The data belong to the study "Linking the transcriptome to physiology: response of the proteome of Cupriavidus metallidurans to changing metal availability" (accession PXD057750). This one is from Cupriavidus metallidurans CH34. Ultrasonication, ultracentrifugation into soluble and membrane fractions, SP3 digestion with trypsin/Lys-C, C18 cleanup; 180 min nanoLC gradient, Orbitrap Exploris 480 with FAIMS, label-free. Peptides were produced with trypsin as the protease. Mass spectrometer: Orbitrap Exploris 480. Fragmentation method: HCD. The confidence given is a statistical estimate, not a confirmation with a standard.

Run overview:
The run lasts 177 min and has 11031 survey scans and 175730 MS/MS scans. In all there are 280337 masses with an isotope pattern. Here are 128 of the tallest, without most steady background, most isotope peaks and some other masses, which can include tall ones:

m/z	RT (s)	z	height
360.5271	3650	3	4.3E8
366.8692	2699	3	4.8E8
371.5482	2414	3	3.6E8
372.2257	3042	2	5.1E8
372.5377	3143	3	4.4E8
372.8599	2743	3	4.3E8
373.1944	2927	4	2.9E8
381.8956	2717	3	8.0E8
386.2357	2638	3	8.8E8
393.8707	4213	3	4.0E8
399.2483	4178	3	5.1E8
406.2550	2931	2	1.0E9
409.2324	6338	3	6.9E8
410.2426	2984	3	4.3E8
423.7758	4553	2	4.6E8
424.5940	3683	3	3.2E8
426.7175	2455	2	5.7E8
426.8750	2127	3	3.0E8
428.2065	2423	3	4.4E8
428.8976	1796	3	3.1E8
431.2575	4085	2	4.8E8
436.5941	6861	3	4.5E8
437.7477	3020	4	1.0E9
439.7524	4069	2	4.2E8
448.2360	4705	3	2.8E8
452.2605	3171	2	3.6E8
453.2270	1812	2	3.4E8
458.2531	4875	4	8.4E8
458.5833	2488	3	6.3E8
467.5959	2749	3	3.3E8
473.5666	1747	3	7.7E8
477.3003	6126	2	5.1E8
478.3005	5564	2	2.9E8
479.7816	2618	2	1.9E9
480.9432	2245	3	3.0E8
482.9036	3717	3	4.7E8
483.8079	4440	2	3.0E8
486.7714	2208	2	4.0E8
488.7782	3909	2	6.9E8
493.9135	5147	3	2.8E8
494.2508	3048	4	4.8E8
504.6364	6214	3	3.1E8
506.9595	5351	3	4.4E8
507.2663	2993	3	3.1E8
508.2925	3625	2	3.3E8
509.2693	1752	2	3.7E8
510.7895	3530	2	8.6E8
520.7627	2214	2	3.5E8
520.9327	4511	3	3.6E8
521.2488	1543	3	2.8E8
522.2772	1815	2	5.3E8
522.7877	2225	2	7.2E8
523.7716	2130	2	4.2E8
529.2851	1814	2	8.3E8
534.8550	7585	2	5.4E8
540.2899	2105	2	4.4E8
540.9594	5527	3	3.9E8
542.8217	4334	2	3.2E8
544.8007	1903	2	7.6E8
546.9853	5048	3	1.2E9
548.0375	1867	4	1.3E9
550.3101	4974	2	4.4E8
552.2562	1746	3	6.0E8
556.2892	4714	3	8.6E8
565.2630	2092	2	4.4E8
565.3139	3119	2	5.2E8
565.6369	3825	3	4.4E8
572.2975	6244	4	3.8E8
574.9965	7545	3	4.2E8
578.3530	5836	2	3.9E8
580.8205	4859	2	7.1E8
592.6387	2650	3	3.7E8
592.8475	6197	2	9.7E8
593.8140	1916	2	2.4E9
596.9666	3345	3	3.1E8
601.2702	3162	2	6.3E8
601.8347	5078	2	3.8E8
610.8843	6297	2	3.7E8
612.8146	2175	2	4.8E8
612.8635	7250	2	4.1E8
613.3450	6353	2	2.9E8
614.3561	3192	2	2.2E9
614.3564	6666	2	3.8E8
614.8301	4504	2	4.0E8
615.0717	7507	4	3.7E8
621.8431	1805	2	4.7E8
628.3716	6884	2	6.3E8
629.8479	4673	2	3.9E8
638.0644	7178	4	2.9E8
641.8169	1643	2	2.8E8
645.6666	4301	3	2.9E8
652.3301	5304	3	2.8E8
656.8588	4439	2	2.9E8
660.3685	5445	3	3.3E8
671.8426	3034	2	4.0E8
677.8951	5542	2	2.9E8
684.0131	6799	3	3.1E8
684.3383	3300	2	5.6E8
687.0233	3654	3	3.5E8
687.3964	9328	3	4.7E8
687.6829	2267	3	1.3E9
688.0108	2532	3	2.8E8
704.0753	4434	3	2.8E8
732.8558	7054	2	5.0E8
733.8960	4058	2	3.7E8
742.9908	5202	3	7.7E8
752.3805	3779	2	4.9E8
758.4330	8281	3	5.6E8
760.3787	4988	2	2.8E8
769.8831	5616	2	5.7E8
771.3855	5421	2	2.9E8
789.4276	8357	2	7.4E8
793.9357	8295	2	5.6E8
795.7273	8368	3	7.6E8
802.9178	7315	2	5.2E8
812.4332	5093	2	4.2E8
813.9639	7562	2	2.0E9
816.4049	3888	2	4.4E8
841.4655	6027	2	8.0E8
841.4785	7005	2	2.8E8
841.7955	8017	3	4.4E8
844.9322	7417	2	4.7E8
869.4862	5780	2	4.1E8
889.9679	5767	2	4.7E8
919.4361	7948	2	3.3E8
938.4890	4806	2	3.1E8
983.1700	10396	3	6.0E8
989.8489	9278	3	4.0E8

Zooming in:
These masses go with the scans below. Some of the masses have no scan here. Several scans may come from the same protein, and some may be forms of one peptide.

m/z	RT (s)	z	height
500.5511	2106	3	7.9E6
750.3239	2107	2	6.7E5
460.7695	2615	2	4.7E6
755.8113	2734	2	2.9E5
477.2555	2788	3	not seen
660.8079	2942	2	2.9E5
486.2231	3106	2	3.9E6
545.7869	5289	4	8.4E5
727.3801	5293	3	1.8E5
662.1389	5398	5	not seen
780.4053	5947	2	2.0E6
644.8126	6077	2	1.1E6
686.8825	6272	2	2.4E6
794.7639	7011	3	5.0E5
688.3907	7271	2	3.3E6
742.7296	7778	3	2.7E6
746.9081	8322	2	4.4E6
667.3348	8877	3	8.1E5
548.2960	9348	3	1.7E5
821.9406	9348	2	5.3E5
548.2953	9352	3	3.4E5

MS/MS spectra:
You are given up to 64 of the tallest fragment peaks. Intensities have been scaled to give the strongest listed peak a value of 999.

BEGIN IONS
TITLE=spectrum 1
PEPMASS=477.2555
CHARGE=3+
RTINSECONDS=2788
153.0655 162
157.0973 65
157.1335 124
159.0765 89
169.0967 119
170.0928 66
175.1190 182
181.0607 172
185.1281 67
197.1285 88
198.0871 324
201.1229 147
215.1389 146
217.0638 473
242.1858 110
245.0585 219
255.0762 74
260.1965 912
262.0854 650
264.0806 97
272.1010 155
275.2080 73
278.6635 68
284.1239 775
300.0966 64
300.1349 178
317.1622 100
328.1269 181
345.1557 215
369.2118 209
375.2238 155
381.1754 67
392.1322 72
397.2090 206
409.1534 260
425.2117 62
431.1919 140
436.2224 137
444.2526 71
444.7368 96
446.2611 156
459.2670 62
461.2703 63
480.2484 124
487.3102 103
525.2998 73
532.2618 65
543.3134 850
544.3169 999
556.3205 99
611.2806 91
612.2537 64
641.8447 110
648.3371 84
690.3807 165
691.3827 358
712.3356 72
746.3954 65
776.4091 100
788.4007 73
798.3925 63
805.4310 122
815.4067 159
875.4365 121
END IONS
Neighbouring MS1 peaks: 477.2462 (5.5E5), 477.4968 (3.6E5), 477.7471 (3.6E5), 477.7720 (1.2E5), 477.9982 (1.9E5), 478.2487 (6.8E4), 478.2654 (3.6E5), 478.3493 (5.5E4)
Identified fragments: 175.1190 is y1, 278.6635 is b5-NH3^2+, 444.2526 is y4, 556.3205 is b5-NH3, 641.8447 is y12^2+
Top candidate: FGIVRDPSNPTAR
Confidence: 90%
Not ruled out: n/a
Source protein: Aldo/keto reductase (Rmet_3528, Q1LHH6)
Looks chimeric with: M[+15.9949]NFPADLK [z=2] - 260.1965 is y2, 262.0854 is b2, 375.2238 is y3, 409.1534 is b3, 446.2611 is y4, 543.3134 is y5, 690.3807 is y6

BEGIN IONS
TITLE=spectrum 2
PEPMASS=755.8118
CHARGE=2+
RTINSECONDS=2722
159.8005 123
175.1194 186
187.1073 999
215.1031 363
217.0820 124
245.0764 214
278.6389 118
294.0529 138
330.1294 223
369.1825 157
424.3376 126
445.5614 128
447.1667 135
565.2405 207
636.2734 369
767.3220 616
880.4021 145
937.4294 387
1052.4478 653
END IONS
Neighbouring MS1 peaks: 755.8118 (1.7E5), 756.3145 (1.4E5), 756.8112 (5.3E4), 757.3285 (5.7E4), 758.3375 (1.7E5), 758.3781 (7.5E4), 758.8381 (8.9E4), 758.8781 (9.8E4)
Identified fragments: 175.1194 is y1, 187.1073 is a2, 215.1031 is b2, 217.0820 is internal DE-CO, 245.0764 is internal DE, 330.1294 is b3, 447.1667 is y3-NH3, 565.2405 is y4, 636.2734 is y5, 767.3220 is y6, 880.4021 is y7, 937.4294 is y8, 1052.4478 is y9
Top candidate: DVDEN[+0.9840]GIMATC[+57.0215]ER
Confidence: 90%
Not ruled out: n/a
Source protein: Aldo/keto reductase (Rmet_3528, Q1LHH6)

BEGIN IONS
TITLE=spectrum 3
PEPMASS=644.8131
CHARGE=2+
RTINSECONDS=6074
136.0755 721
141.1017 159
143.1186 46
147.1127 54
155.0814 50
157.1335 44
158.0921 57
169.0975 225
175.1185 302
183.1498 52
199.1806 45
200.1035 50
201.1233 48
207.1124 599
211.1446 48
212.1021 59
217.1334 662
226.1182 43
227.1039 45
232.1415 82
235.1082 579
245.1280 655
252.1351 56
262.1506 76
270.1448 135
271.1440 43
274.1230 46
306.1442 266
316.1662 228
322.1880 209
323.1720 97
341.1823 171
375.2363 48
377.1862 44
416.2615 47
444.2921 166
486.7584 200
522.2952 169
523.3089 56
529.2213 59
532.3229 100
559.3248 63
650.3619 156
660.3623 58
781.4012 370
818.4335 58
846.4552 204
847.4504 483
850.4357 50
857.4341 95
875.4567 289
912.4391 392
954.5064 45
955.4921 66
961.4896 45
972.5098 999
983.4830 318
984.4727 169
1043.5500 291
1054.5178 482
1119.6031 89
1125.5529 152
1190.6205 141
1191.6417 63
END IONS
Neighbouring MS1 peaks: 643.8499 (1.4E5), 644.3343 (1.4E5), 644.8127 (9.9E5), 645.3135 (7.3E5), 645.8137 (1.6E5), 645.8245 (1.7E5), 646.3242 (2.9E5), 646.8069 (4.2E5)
Identified fragments: 136.0755 is imm. Y, 158.0921 is y1-NH3, 175.1185 is y1, 201.1233 is internal LS, 207.1124 is a2, 235.1082 is b2, 245.1280 is y2-NH3, 262.1506 is y2, 274.1230 is internal AAM, 306.1442 is b3, 375.2363 is y3, 377.1862 is b4, 650.3619 is y5, 781.4012 is y6, 912.4391 is y7, 983.4830 is y8, 1054.5178 is y9, 1125.5529 is y10
Top candidate: YAAAMMQFLSR
Confidence: 99%
Not ruled out: n/a
Source protein: Aldo/keto reductase (Rmet_3528, Q1LHH6)

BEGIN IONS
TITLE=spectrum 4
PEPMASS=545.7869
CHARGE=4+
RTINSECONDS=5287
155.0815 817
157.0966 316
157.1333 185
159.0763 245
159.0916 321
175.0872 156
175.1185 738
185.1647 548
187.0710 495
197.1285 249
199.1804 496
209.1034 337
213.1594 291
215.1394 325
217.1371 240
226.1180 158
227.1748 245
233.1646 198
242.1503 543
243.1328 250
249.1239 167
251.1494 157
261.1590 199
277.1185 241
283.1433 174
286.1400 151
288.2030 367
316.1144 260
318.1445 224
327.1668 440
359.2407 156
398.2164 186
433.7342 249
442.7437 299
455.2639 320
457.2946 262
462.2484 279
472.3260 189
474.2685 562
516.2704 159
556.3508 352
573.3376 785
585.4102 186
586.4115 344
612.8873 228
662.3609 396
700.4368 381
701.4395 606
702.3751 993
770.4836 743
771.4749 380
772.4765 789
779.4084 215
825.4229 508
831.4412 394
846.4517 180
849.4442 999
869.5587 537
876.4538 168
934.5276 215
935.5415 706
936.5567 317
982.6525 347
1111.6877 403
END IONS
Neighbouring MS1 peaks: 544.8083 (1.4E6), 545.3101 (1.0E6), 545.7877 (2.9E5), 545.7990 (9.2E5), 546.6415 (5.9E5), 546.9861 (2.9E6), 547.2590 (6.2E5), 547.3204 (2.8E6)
Identified fragments: 159.0916 is imm. W, 175.1185 is y1, 209.1034 is b2, 398.2164 is b8-H2O^2+, 433.7342 is b9-H2O^2+, 442.7437 is b9^2+, 462.2484 is y3, 516.2704 is b5, 662.3609 is y5, 825.4229 is y6
Top candidate: AHAVHPVTALQTEYSLWTR
Confidence: 90%
Not ruled out: n/a
Source protein: Aldo/keto reductase (Rmet_3528, Q1LHH6)
Looks chimeric with: AGLFEVGEIR [z=2] - 242.1503 is b3, 288.2030 is y2, 474.2685 is y4, 573.3376 is y5, 702.3751 is y6, 849.4442 is y7

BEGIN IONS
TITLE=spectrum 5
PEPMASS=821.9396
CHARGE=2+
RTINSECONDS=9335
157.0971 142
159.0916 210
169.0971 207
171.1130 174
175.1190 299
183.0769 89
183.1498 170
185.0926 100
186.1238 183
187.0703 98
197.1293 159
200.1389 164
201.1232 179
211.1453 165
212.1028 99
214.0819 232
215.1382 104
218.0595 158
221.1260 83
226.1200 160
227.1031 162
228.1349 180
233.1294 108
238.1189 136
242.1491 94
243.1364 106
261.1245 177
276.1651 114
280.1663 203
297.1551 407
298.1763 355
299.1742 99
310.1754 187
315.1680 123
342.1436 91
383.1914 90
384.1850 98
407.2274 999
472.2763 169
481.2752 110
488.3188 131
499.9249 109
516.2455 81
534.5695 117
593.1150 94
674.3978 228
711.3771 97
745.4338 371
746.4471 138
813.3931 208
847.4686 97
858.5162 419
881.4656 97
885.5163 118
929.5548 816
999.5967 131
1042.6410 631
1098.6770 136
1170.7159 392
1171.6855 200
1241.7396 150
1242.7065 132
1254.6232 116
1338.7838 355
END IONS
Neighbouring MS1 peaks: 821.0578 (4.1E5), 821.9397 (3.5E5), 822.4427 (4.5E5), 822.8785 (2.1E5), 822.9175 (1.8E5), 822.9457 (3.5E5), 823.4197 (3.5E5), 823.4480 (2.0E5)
Identified fragments: 159.0916 is imm. W, 175.1190 is y1, 218.0595 is b2, 276.1651 is y2, 297.1551 is internal PAQ, 384.1850 is internal SPAQ, 481.2752 is internal PAQLA, 488.3188 is y4, 674.3978 is y5, 745.4338 is y6, 858.5162 is y7, 929.5548 is y8, 1042.6410 is y9, 1241.7396 is y11, 1254.6232 is b12, 1338.7838 is y12
Top candidate: GC[+57.0215]SPAQLALAWVLTR
Confidence: 99%
Not ruled out: n/a
Source protein: Aldo/keto reductase (Rmet_3528, Q1LHH6)

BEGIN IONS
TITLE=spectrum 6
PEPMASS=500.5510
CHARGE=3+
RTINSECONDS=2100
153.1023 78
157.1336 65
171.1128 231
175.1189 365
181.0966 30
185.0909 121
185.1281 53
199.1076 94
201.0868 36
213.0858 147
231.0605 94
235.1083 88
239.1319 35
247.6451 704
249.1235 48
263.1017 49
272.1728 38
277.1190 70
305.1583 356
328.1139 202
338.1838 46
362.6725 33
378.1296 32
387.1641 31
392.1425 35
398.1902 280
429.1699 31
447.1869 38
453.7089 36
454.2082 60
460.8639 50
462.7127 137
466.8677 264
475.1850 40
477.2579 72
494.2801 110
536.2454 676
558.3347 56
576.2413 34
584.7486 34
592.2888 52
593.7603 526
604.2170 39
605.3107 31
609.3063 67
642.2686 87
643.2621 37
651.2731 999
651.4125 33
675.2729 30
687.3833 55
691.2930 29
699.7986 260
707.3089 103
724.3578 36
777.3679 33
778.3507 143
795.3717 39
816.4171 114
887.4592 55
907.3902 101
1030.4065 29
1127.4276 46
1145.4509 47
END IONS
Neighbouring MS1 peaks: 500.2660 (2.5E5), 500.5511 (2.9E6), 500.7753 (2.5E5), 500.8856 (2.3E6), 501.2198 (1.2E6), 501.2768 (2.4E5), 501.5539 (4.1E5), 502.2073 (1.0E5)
Identified fragments: 171.1128 is a2, 175.1189 is y1, 181.0966 is b2-H2O, 185.0909 is internal PD-CO, 199.1076 is b2, 201.0868 is internal EA, 213.0858 is internal PD, 231.0605 is internal DD, 235.1083 is internal DF-CO, 239.1319 is y3-NH3^2+, 247.6451 is y3^2+, 249.1235 is internal FE-CO, 263.1017 is internal DF, 277.1190 is internal FE, 305.1583 is y4^2+, 328.1139 is internal PDD, 362.6725 is y5^2+, 378.1296 is internal DDF, 392.1425 is internal DFE, 398.1902 is y6^2+, 453.7089 is y7-H2O^2+, 462.7127 is y7^2+, 466.8677 is y11^3+, 475.1850 is internal PDDF, 477.2579 is y3-NH3, 494.2801 is y3, 536.2454 is y8^2+, 584.7486 is y9-H2O^2+, 592.2888 is y4-NH3, 593.7603 is y9^2+, 609.3063 is y4, 642.2686 is y10-H2O^2+, 651.2731 is y10^2+, 699.7986 is y11^2+, 707.3089 is y5-NH3, 777.3679 is y6-H2O, 778.3507 is y6-NH3, 795.3717 is y6, 907.3902 is y7-NH3
Top candidate: TPDDFEADDYRR
Confidence: 99%
Not ruled out: n/a
Source protein: Aldo/keto reductase (Rmet_3528, Q1LHH6)

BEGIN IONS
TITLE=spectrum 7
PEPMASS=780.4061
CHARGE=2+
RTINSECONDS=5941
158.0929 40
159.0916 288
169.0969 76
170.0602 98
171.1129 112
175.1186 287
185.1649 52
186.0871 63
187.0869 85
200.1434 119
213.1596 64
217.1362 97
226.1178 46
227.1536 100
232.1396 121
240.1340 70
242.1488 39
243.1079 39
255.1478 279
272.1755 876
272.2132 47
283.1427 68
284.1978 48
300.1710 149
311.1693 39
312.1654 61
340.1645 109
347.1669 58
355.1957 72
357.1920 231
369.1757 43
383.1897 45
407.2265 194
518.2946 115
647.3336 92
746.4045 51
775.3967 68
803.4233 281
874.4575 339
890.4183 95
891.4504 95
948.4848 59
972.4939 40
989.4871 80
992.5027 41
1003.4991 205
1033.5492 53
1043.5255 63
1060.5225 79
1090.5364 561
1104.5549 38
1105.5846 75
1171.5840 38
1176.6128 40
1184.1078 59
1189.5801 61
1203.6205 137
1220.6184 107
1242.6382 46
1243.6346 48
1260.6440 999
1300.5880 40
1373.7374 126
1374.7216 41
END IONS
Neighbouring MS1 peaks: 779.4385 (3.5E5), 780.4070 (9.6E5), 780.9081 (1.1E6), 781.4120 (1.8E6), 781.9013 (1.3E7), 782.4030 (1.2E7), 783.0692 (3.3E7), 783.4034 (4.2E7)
Identified fragments: 158.0929 is y1-NH3, 159.0916 is imm. W, 171.1129 is internal IG, 175.1186 is y1, 272.1755 is a2, 284.1978 is internal IGL, 300.1710 is b2, 357.1920 is b3, 518.2946 is y4, 647.3336 is y5, 746.4045 is y6, 803.4233 is y7, 874.4575 is y8, 1003.4991 is y9, 1090.5364 is y10, 1203.6205 is y11, 1242.6382 is y12-H2O, 1243.6346 is y12-H2O 13C, 1260.6440 is y12, 1373.7374 is y13
Top candidate: WIGLSEAGVETIER
Confidence: 99%
Not ruled out: n/a
Source protein: Aldo/keto reductase (Rmet_3528, Q1LHH6)

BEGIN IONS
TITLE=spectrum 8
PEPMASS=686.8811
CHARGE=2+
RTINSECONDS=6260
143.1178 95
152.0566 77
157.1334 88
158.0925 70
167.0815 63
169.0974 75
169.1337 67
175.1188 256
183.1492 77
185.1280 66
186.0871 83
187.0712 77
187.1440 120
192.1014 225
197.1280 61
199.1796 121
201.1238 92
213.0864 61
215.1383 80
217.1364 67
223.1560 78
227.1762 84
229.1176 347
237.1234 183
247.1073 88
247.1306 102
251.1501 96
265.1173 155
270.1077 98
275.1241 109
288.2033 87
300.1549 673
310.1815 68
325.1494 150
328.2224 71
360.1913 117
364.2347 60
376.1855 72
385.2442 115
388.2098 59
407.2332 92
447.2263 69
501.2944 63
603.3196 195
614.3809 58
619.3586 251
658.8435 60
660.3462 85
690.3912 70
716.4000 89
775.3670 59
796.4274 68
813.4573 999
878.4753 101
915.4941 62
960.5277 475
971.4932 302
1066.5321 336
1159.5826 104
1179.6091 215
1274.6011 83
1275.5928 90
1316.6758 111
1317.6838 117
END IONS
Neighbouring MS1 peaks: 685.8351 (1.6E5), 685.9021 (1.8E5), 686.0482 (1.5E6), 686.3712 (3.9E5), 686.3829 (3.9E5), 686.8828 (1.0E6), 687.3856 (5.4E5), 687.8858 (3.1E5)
Identified fragments: 158.0925 is y1-NH3, 175.1188 is y1, 201.1238 is a2, 229.1176 is b2, 300.1549 is b3, 407.2332 is y9^2+, 447.2263 is internal DAIF, 603.3196 is y7, 716.4000 is y8, 796.4274 is y9-NH3, 813.4573 is y9, 960.5277 is y10
Top candidate: IDAIFPLGAAAGTR
Confidence: 99%
Not ruled out: n/a
Source protein: Aldo/keto reductase (Rmet_3528, Q1LHH6)

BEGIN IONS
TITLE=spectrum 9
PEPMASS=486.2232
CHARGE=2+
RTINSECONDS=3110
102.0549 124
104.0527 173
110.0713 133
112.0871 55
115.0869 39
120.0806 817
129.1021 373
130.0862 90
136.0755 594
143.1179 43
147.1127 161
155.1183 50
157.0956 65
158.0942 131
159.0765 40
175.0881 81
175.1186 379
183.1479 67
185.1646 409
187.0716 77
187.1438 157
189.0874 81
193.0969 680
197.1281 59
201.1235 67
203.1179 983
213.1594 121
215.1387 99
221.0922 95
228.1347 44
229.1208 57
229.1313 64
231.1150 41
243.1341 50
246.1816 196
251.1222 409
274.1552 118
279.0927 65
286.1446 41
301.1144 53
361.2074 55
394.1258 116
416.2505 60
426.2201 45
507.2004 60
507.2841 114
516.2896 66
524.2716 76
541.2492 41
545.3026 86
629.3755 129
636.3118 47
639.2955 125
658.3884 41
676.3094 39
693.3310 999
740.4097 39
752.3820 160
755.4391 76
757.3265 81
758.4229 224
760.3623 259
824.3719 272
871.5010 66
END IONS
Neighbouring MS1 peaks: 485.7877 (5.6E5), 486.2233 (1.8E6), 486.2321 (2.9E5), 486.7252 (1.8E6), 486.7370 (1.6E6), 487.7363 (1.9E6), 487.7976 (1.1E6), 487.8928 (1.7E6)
Identified fragments: 102.0549 is imm. E, 104.0527 is imm. M, 112.0871 is imm. R-NH3, 120.0806 is imm. F, 158.0942 is y1-NH3, 175.1186 is y1, 229.1313 is y2-NH3, 251.1222 is a2, 301.1144 is internal GEN, 636.3118 is y5, 676.3094 is y6-NH3, 693.3310 is y6, 824.3719 is y7
Top candidate: FMGENFAR
Confidence: 98%
Not ruled out: n/a
Source protein: Aldo/keto reductase (Rmet_3528, Q1LHH6)

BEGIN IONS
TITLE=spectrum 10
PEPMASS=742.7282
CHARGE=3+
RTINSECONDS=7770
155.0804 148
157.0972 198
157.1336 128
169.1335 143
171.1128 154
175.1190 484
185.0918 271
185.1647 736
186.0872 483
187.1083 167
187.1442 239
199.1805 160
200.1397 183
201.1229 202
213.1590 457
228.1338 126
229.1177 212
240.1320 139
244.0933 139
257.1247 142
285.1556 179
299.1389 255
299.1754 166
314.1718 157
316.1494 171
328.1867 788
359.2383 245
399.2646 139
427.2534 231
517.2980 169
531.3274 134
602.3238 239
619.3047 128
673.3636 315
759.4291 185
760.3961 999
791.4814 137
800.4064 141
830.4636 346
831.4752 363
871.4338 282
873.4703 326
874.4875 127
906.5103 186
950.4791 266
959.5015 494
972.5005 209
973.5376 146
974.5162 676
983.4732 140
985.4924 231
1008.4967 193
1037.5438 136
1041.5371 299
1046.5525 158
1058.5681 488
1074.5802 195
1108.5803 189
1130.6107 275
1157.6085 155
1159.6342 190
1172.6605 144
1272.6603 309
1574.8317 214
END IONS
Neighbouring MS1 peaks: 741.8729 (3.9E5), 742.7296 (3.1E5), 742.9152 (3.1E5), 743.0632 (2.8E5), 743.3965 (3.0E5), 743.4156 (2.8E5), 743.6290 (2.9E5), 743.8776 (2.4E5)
Identified fragments: 171.1128 is b2, 175.1190 is y1, 285.1556 is b3, 359.2383 is y3, 602.3238 is y5, 673.3636 is y6, 760.3961 is y7, 873.4703 is y8, 974.5162 is y9, 983.4732 is b10, 1130.6107 is y11
Top candidate: VANLDDNLGALGVTLSAQDLAR
Confidence: 99%
Not ruled out: n/a
Source protein: Aldo/keto reductase (Rmet_3528, Q1LHH6)
Looks chimeric with: VLDVVEALEAEGIK [z=2] - 213.1590 is b2, 328.1867 is b3, 427.2534 is b4, 517.2980 is y5, 830.4636 is y8, 959.5015 is y9, 1058.5681 is y10, 1272.6603 is y12

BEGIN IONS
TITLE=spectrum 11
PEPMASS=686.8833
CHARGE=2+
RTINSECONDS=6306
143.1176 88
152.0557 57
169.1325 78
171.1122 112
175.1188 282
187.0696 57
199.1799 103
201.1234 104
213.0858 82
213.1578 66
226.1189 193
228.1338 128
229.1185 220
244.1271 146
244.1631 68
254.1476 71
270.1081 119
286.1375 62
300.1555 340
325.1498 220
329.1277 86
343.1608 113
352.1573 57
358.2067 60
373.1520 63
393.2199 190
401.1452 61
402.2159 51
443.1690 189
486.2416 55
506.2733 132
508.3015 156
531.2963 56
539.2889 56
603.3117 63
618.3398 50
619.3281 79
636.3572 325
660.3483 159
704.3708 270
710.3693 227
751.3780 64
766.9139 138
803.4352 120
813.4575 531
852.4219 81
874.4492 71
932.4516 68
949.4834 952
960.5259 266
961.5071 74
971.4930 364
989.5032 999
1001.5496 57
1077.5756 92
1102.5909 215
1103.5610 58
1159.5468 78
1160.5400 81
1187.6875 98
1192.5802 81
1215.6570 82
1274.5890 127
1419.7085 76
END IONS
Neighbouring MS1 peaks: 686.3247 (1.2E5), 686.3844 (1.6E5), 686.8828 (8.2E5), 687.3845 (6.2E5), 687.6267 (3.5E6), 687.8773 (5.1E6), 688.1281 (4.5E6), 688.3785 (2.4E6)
The same precursor as scan 8. Recurring here: that scan's b2, b3, y1, y9 and y10.
Identified fragments: 175.1188 is y1, 201.1234 is a2, 229.1185 is b2, 300.1555 is b3, 813.4575 is y9, 960.5259 is y10
Top candidate: IDAIFPLGAAAGTR
Confidence: 90%
Not ruled out: n/a
Source protein: Aldo/keto reductase (Rmet_3528, Q1LHH6)
Looks chimeric with: RYVSPTVADLLIGGLDKPTDQPVHR [z=4] - 506.2733 is b4, 508.3015 is y4, 636.3572 is y5, 704.3708 is b6, 803.4352 is b7, 949.4834 is y8, 989.5032 is b9, 1077.5756 is y9, 1102.5909 is b10

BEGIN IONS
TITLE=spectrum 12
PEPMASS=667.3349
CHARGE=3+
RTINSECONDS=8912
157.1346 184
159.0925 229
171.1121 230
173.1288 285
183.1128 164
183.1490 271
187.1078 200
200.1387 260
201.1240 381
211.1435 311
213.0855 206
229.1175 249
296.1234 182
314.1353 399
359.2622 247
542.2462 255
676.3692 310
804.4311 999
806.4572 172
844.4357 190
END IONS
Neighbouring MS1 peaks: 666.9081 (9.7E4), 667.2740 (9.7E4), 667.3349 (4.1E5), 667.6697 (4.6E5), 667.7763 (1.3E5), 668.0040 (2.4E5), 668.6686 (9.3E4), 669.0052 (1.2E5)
Identified fragments: 183.1490 is internal PI-CO, 201.1240 is a2, 211.1435 is internal PI, 213.0855 is internal DP, 229.1175 is b2, 296.1234 is internal PDT-H2O, 314.1353 is internal PDT, 359.2622 is y3, 542.2462 is b5, 676.3692 is y6, 804.4311 is y8
Top candidate: IDPDTPIEDTVGAMADLVK
Confidence: 90%
Not ruled out: n/a
Source protein: Aldo/keto reductase (Rmet_3528, Q1LHH6)

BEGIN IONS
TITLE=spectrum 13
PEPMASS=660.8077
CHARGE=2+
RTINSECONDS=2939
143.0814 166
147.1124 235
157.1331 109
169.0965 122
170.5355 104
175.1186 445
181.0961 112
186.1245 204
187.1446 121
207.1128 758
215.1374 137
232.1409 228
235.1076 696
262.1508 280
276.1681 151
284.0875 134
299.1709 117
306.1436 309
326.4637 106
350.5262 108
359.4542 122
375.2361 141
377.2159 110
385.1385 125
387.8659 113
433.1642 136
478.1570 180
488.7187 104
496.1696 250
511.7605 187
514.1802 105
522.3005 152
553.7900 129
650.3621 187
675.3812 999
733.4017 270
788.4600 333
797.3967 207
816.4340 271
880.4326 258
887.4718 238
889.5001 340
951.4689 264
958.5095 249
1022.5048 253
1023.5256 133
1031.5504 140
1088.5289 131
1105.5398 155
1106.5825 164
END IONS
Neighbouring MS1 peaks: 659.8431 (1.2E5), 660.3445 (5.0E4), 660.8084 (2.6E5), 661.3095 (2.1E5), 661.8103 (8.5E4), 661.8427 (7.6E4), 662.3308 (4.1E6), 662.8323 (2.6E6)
Relative to scan 3, this peptide measures about 31.99 Da heavier. Shared peaks include that scan's b2, b3, y1, y2, y3 and y5.
Identified fragments: 175.1186 is y1, 207.1128 is a2, 235.1076 is b2, 262.1508 is y2, 306.1436 is b3, 375.2361 is y3, 522.3005 is y4, 650.3621 is y5, 733.4017 is y6-CH4SO, 797.3967 is y6, 880.4326 is y7-CH4SO, 951.4689 is y8-CH4SO, 1022.5048 is y9-CH4SO
Top candidate: YAAAM[+15.9949]M[+15.9949]QFLSR
Confidence: 99%
Not ruled out: n/a
Source protein: Aldo/keto reductase (Rmet_3528, Q1LHH6)

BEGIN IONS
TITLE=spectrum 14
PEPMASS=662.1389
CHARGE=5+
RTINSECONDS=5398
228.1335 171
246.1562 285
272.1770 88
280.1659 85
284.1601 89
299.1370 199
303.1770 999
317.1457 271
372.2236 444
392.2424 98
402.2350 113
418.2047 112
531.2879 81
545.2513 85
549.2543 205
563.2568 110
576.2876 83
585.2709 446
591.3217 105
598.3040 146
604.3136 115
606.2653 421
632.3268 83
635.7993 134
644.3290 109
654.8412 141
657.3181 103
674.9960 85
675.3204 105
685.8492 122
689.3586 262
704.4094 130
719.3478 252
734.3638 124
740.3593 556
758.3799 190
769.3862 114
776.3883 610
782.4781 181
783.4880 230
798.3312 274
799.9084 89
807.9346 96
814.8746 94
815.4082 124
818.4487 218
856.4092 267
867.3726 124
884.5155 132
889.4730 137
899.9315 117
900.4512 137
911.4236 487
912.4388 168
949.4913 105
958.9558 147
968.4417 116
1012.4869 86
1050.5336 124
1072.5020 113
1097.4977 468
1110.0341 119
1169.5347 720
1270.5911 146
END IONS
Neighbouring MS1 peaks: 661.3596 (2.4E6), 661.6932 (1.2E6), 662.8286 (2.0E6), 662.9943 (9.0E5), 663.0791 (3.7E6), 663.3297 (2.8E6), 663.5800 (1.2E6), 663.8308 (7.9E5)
Identified fragments: 598.3040 is b11^2+, 604.3136 is y11^2+, 654.8412 is b12^2+, 685.8492 is y12^2+, 799.9084 is y14^2+, 912.4388 is b17^2+, 1050.5336 is b19^2+
Top candidate: TIHHALDHGVNLLDTADIYGPHTNEQLVGR
Confidence: 60%
Not ruled out: other (confidence 40%)
Source protein: Aldo/keto reductase (Rmet_3528, Q1LHH6), if the peptide is right
Looks chimeric with: TTNLPVSHGIINMTPTDHLGMDQR [z=4] - 303.1770 is y2, 317.1457 is b3, 418.2047 is y3, 606.2653 is y5, 719.3478 is y6, 856.4092 is y7, 1169.5347 is y10, 1270.5911 is y11

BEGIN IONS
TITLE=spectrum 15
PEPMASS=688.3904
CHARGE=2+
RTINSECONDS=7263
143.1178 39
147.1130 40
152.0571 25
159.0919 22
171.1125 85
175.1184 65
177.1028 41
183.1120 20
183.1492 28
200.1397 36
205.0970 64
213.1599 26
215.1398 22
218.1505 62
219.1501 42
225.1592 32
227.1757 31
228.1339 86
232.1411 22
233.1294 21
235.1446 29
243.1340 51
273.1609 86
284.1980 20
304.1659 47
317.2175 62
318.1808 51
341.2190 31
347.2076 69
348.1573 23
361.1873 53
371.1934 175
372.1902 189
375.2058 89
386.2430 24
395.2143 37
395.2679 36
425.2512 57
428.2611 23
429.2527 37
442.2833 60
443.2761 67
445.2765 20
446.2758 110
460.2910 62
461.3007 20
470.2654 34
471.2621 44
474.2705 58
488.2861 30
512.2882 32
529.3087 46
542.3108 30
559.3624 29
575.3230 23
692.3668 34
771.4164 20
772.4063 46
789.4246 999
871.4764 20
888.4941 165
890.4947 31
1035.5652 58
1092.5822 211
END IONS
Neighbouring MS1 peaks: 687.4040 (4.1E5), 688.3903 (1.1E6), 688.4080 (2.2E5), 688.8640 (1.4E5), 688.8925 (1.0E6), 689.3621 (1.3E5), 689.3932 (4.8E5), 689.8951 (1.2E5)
Identified fragments: 143.1178 is a2, 171.1125 is b2, 175.1184 is y1, 177.1028 is internal GF-CO, 205.0970 is internal GF, 228.1339 is internal GIG, 232.1411 is y2, 284.1980 is b3, 304.1659 is internal GFV, 318.1808 is internal IGF, 341.2190 is b4, 348.1573 is internal PYS, 395.2143 is y7^2+, 425.2512 is y4-NH3, 442.2833 is y4, 460.2910 is a5, 488.2861 is b5, 512.2882 is y5-NH3, 529.3087 is y5, 692.3668 is y6, 771.4164 is y7-H2O, 772.4063 is y7-NH3, 789.4246 is y7, 871.4764 is y8-NH3, 888.4941 is y8, 1035.5652 is y9, 1092.5822 is y10
Top candidate: LGIGFVPYSPLGR
Confidence: 99%
Not ruled out: n/a
Source protein: Aldo/keto reductase (Rmet_3528, Q1LHH6)

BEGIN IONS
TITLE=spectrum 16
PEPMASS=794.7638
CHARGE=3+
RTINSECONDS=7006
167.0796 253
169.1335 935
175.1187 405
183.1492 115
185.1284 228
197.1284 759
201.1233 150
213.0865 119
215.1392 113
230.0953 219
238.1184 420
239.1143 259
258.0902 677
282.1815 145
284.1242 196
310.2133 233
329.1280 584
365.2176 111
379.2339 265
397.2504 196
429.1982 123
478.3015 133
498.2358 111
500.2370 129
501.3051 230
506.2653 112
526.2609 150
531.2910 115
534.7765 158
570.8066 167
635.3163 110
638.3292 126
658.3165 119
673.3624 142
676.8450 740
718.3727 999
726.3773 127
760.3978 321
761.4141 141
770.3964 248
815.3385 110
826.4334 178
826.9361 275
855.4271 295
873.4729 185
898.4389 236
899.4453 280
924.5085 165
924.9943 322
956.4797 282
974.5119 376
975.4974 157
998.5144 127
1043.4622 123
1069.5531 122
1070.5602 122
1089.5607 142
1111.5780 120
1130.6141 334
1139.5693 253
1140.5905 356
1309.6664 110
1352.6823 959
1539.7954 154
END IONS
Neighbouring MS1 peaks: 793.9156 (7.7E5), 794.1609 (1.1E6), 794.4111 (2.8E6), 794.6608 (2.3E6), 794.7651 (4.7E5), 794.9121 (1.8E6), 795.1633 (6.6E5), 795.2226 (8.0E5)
Against scan 10, this peptide measures about 156.11 Da heavier. The peaks in common include that scan's y1, y6, y7, y8, y9 and y11. Shifted by that mass: scan 10's b10 to 1139.5693 (b11 here).
Identified fragments: 175.1187 is y1, 506.2653 is b9^2+, 526.2609 is b10-NH3^2+, 534.7765 is b10^2+, 673.3624 is y6, 760.3978 is y7, 873.4729 is y8, 898.4389 is b8, 974.5119 is y9, 1111.5780 is a11, 1130.6141 is y11, 1139.5693 is b11, 1309.6664 is b13
Top candidate: RVANLDDNLGALGVTLSAQDLAR
Confidence: 99%
Not ruled out: n/a
Source protein: Aldo/keto reductase (Rmet_3528, Q1LHH6)

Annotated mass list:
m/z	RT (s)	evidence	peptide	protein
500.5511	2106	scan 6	TPDDFEADDYRR	Aldo/keto reductase (Q1LHH6)
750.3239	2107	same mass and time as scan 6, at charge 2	TPDDFEADDYRR	Aldo/keto reductase (Q1LHH6)
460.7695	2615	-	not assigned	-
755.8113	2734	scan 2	DVDEN[+0.9840]GIMATC[+57.0215]ER	Aldo/keto reductase (Q1LHH6)
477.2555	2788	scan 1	FGIVRDPSNPTAR	Aldo/keto reductase (Q1LHH6)
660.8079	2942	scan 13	YAAAM[+15.9949]M[+15.9949]QFLSR	Aldo/keto reductase (Q1LHH6)
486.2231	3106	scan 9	FMGENFAR	Aldo/keto reductase (Q1LHH6)
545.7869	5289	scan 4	AHAVHPVTALQTEYSLWTR	Aldo/keto reductase (Q1LHH6)
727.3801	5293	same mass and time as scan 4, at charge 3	AHAVHPVTALQTEYSLWTR	Aldo/keto reductase (Q1LHH6)
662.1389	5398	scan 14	TIHHALDHGVNLLDTADIYGPHTNEQLVGR (uncertain)	Aldo/keto reductase (Q1LHH6), if the peptide is right
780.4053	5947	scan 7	WIGLSEAGVETIER	Aldo/keto reductase (Q1LHH6)
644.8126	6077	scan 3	YAAAMMQFLSR	Aldo/keto reductase (Q1LHH6)
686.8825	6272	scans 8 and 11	IDAIFPLGAAAGTR	Aldo/keto reductase (Q1LHH6)
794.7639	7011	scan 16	RVANLDDNLGALGVTLSAQDLAR	Aldo/keto reductase (Q1LHH6)
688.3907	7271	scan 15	LGIGFVPYSPLGR	Aldo/keto reductase (Q1LHH6)
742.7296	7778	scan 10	VANLDDNLGALGVTLSAQDLAR	Aldo/keto reductase (Q1LHH6)
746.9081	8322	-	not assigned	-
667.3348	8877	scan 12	IDPDTPIEDTVGAMADLVK	Aldo/keto reductase (Q1LHH6)
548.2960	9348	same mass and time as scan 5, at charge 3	GC[+57.0215]SPAQLALAWVLTR	Aldo/keto reductase (Q1LHH6)
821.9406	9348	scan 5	GC[+57.0215]SPAQLALAWVLTR	Aldo/keto reductase (Q1LHH6)
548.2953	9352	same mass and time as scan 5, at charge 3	GC[+57.0215]SPAQLALAWVLTR	Aldo/keto reductase (Q1LHH6)

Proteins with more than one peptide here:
- Scans 1, 2, 3, 4, 5, 6, 7, 8, 9, 10, 11, 12, 13, 15 and 16: 13 peptides of Aldo/keto reductase (Rmet_3528, Q1LHH6). These scans cover residues 84-96, 129-147, 153-211, 220-231, 236-243, 259-273 and 285-332 of its 332 residues. Scan 14 may belong here too.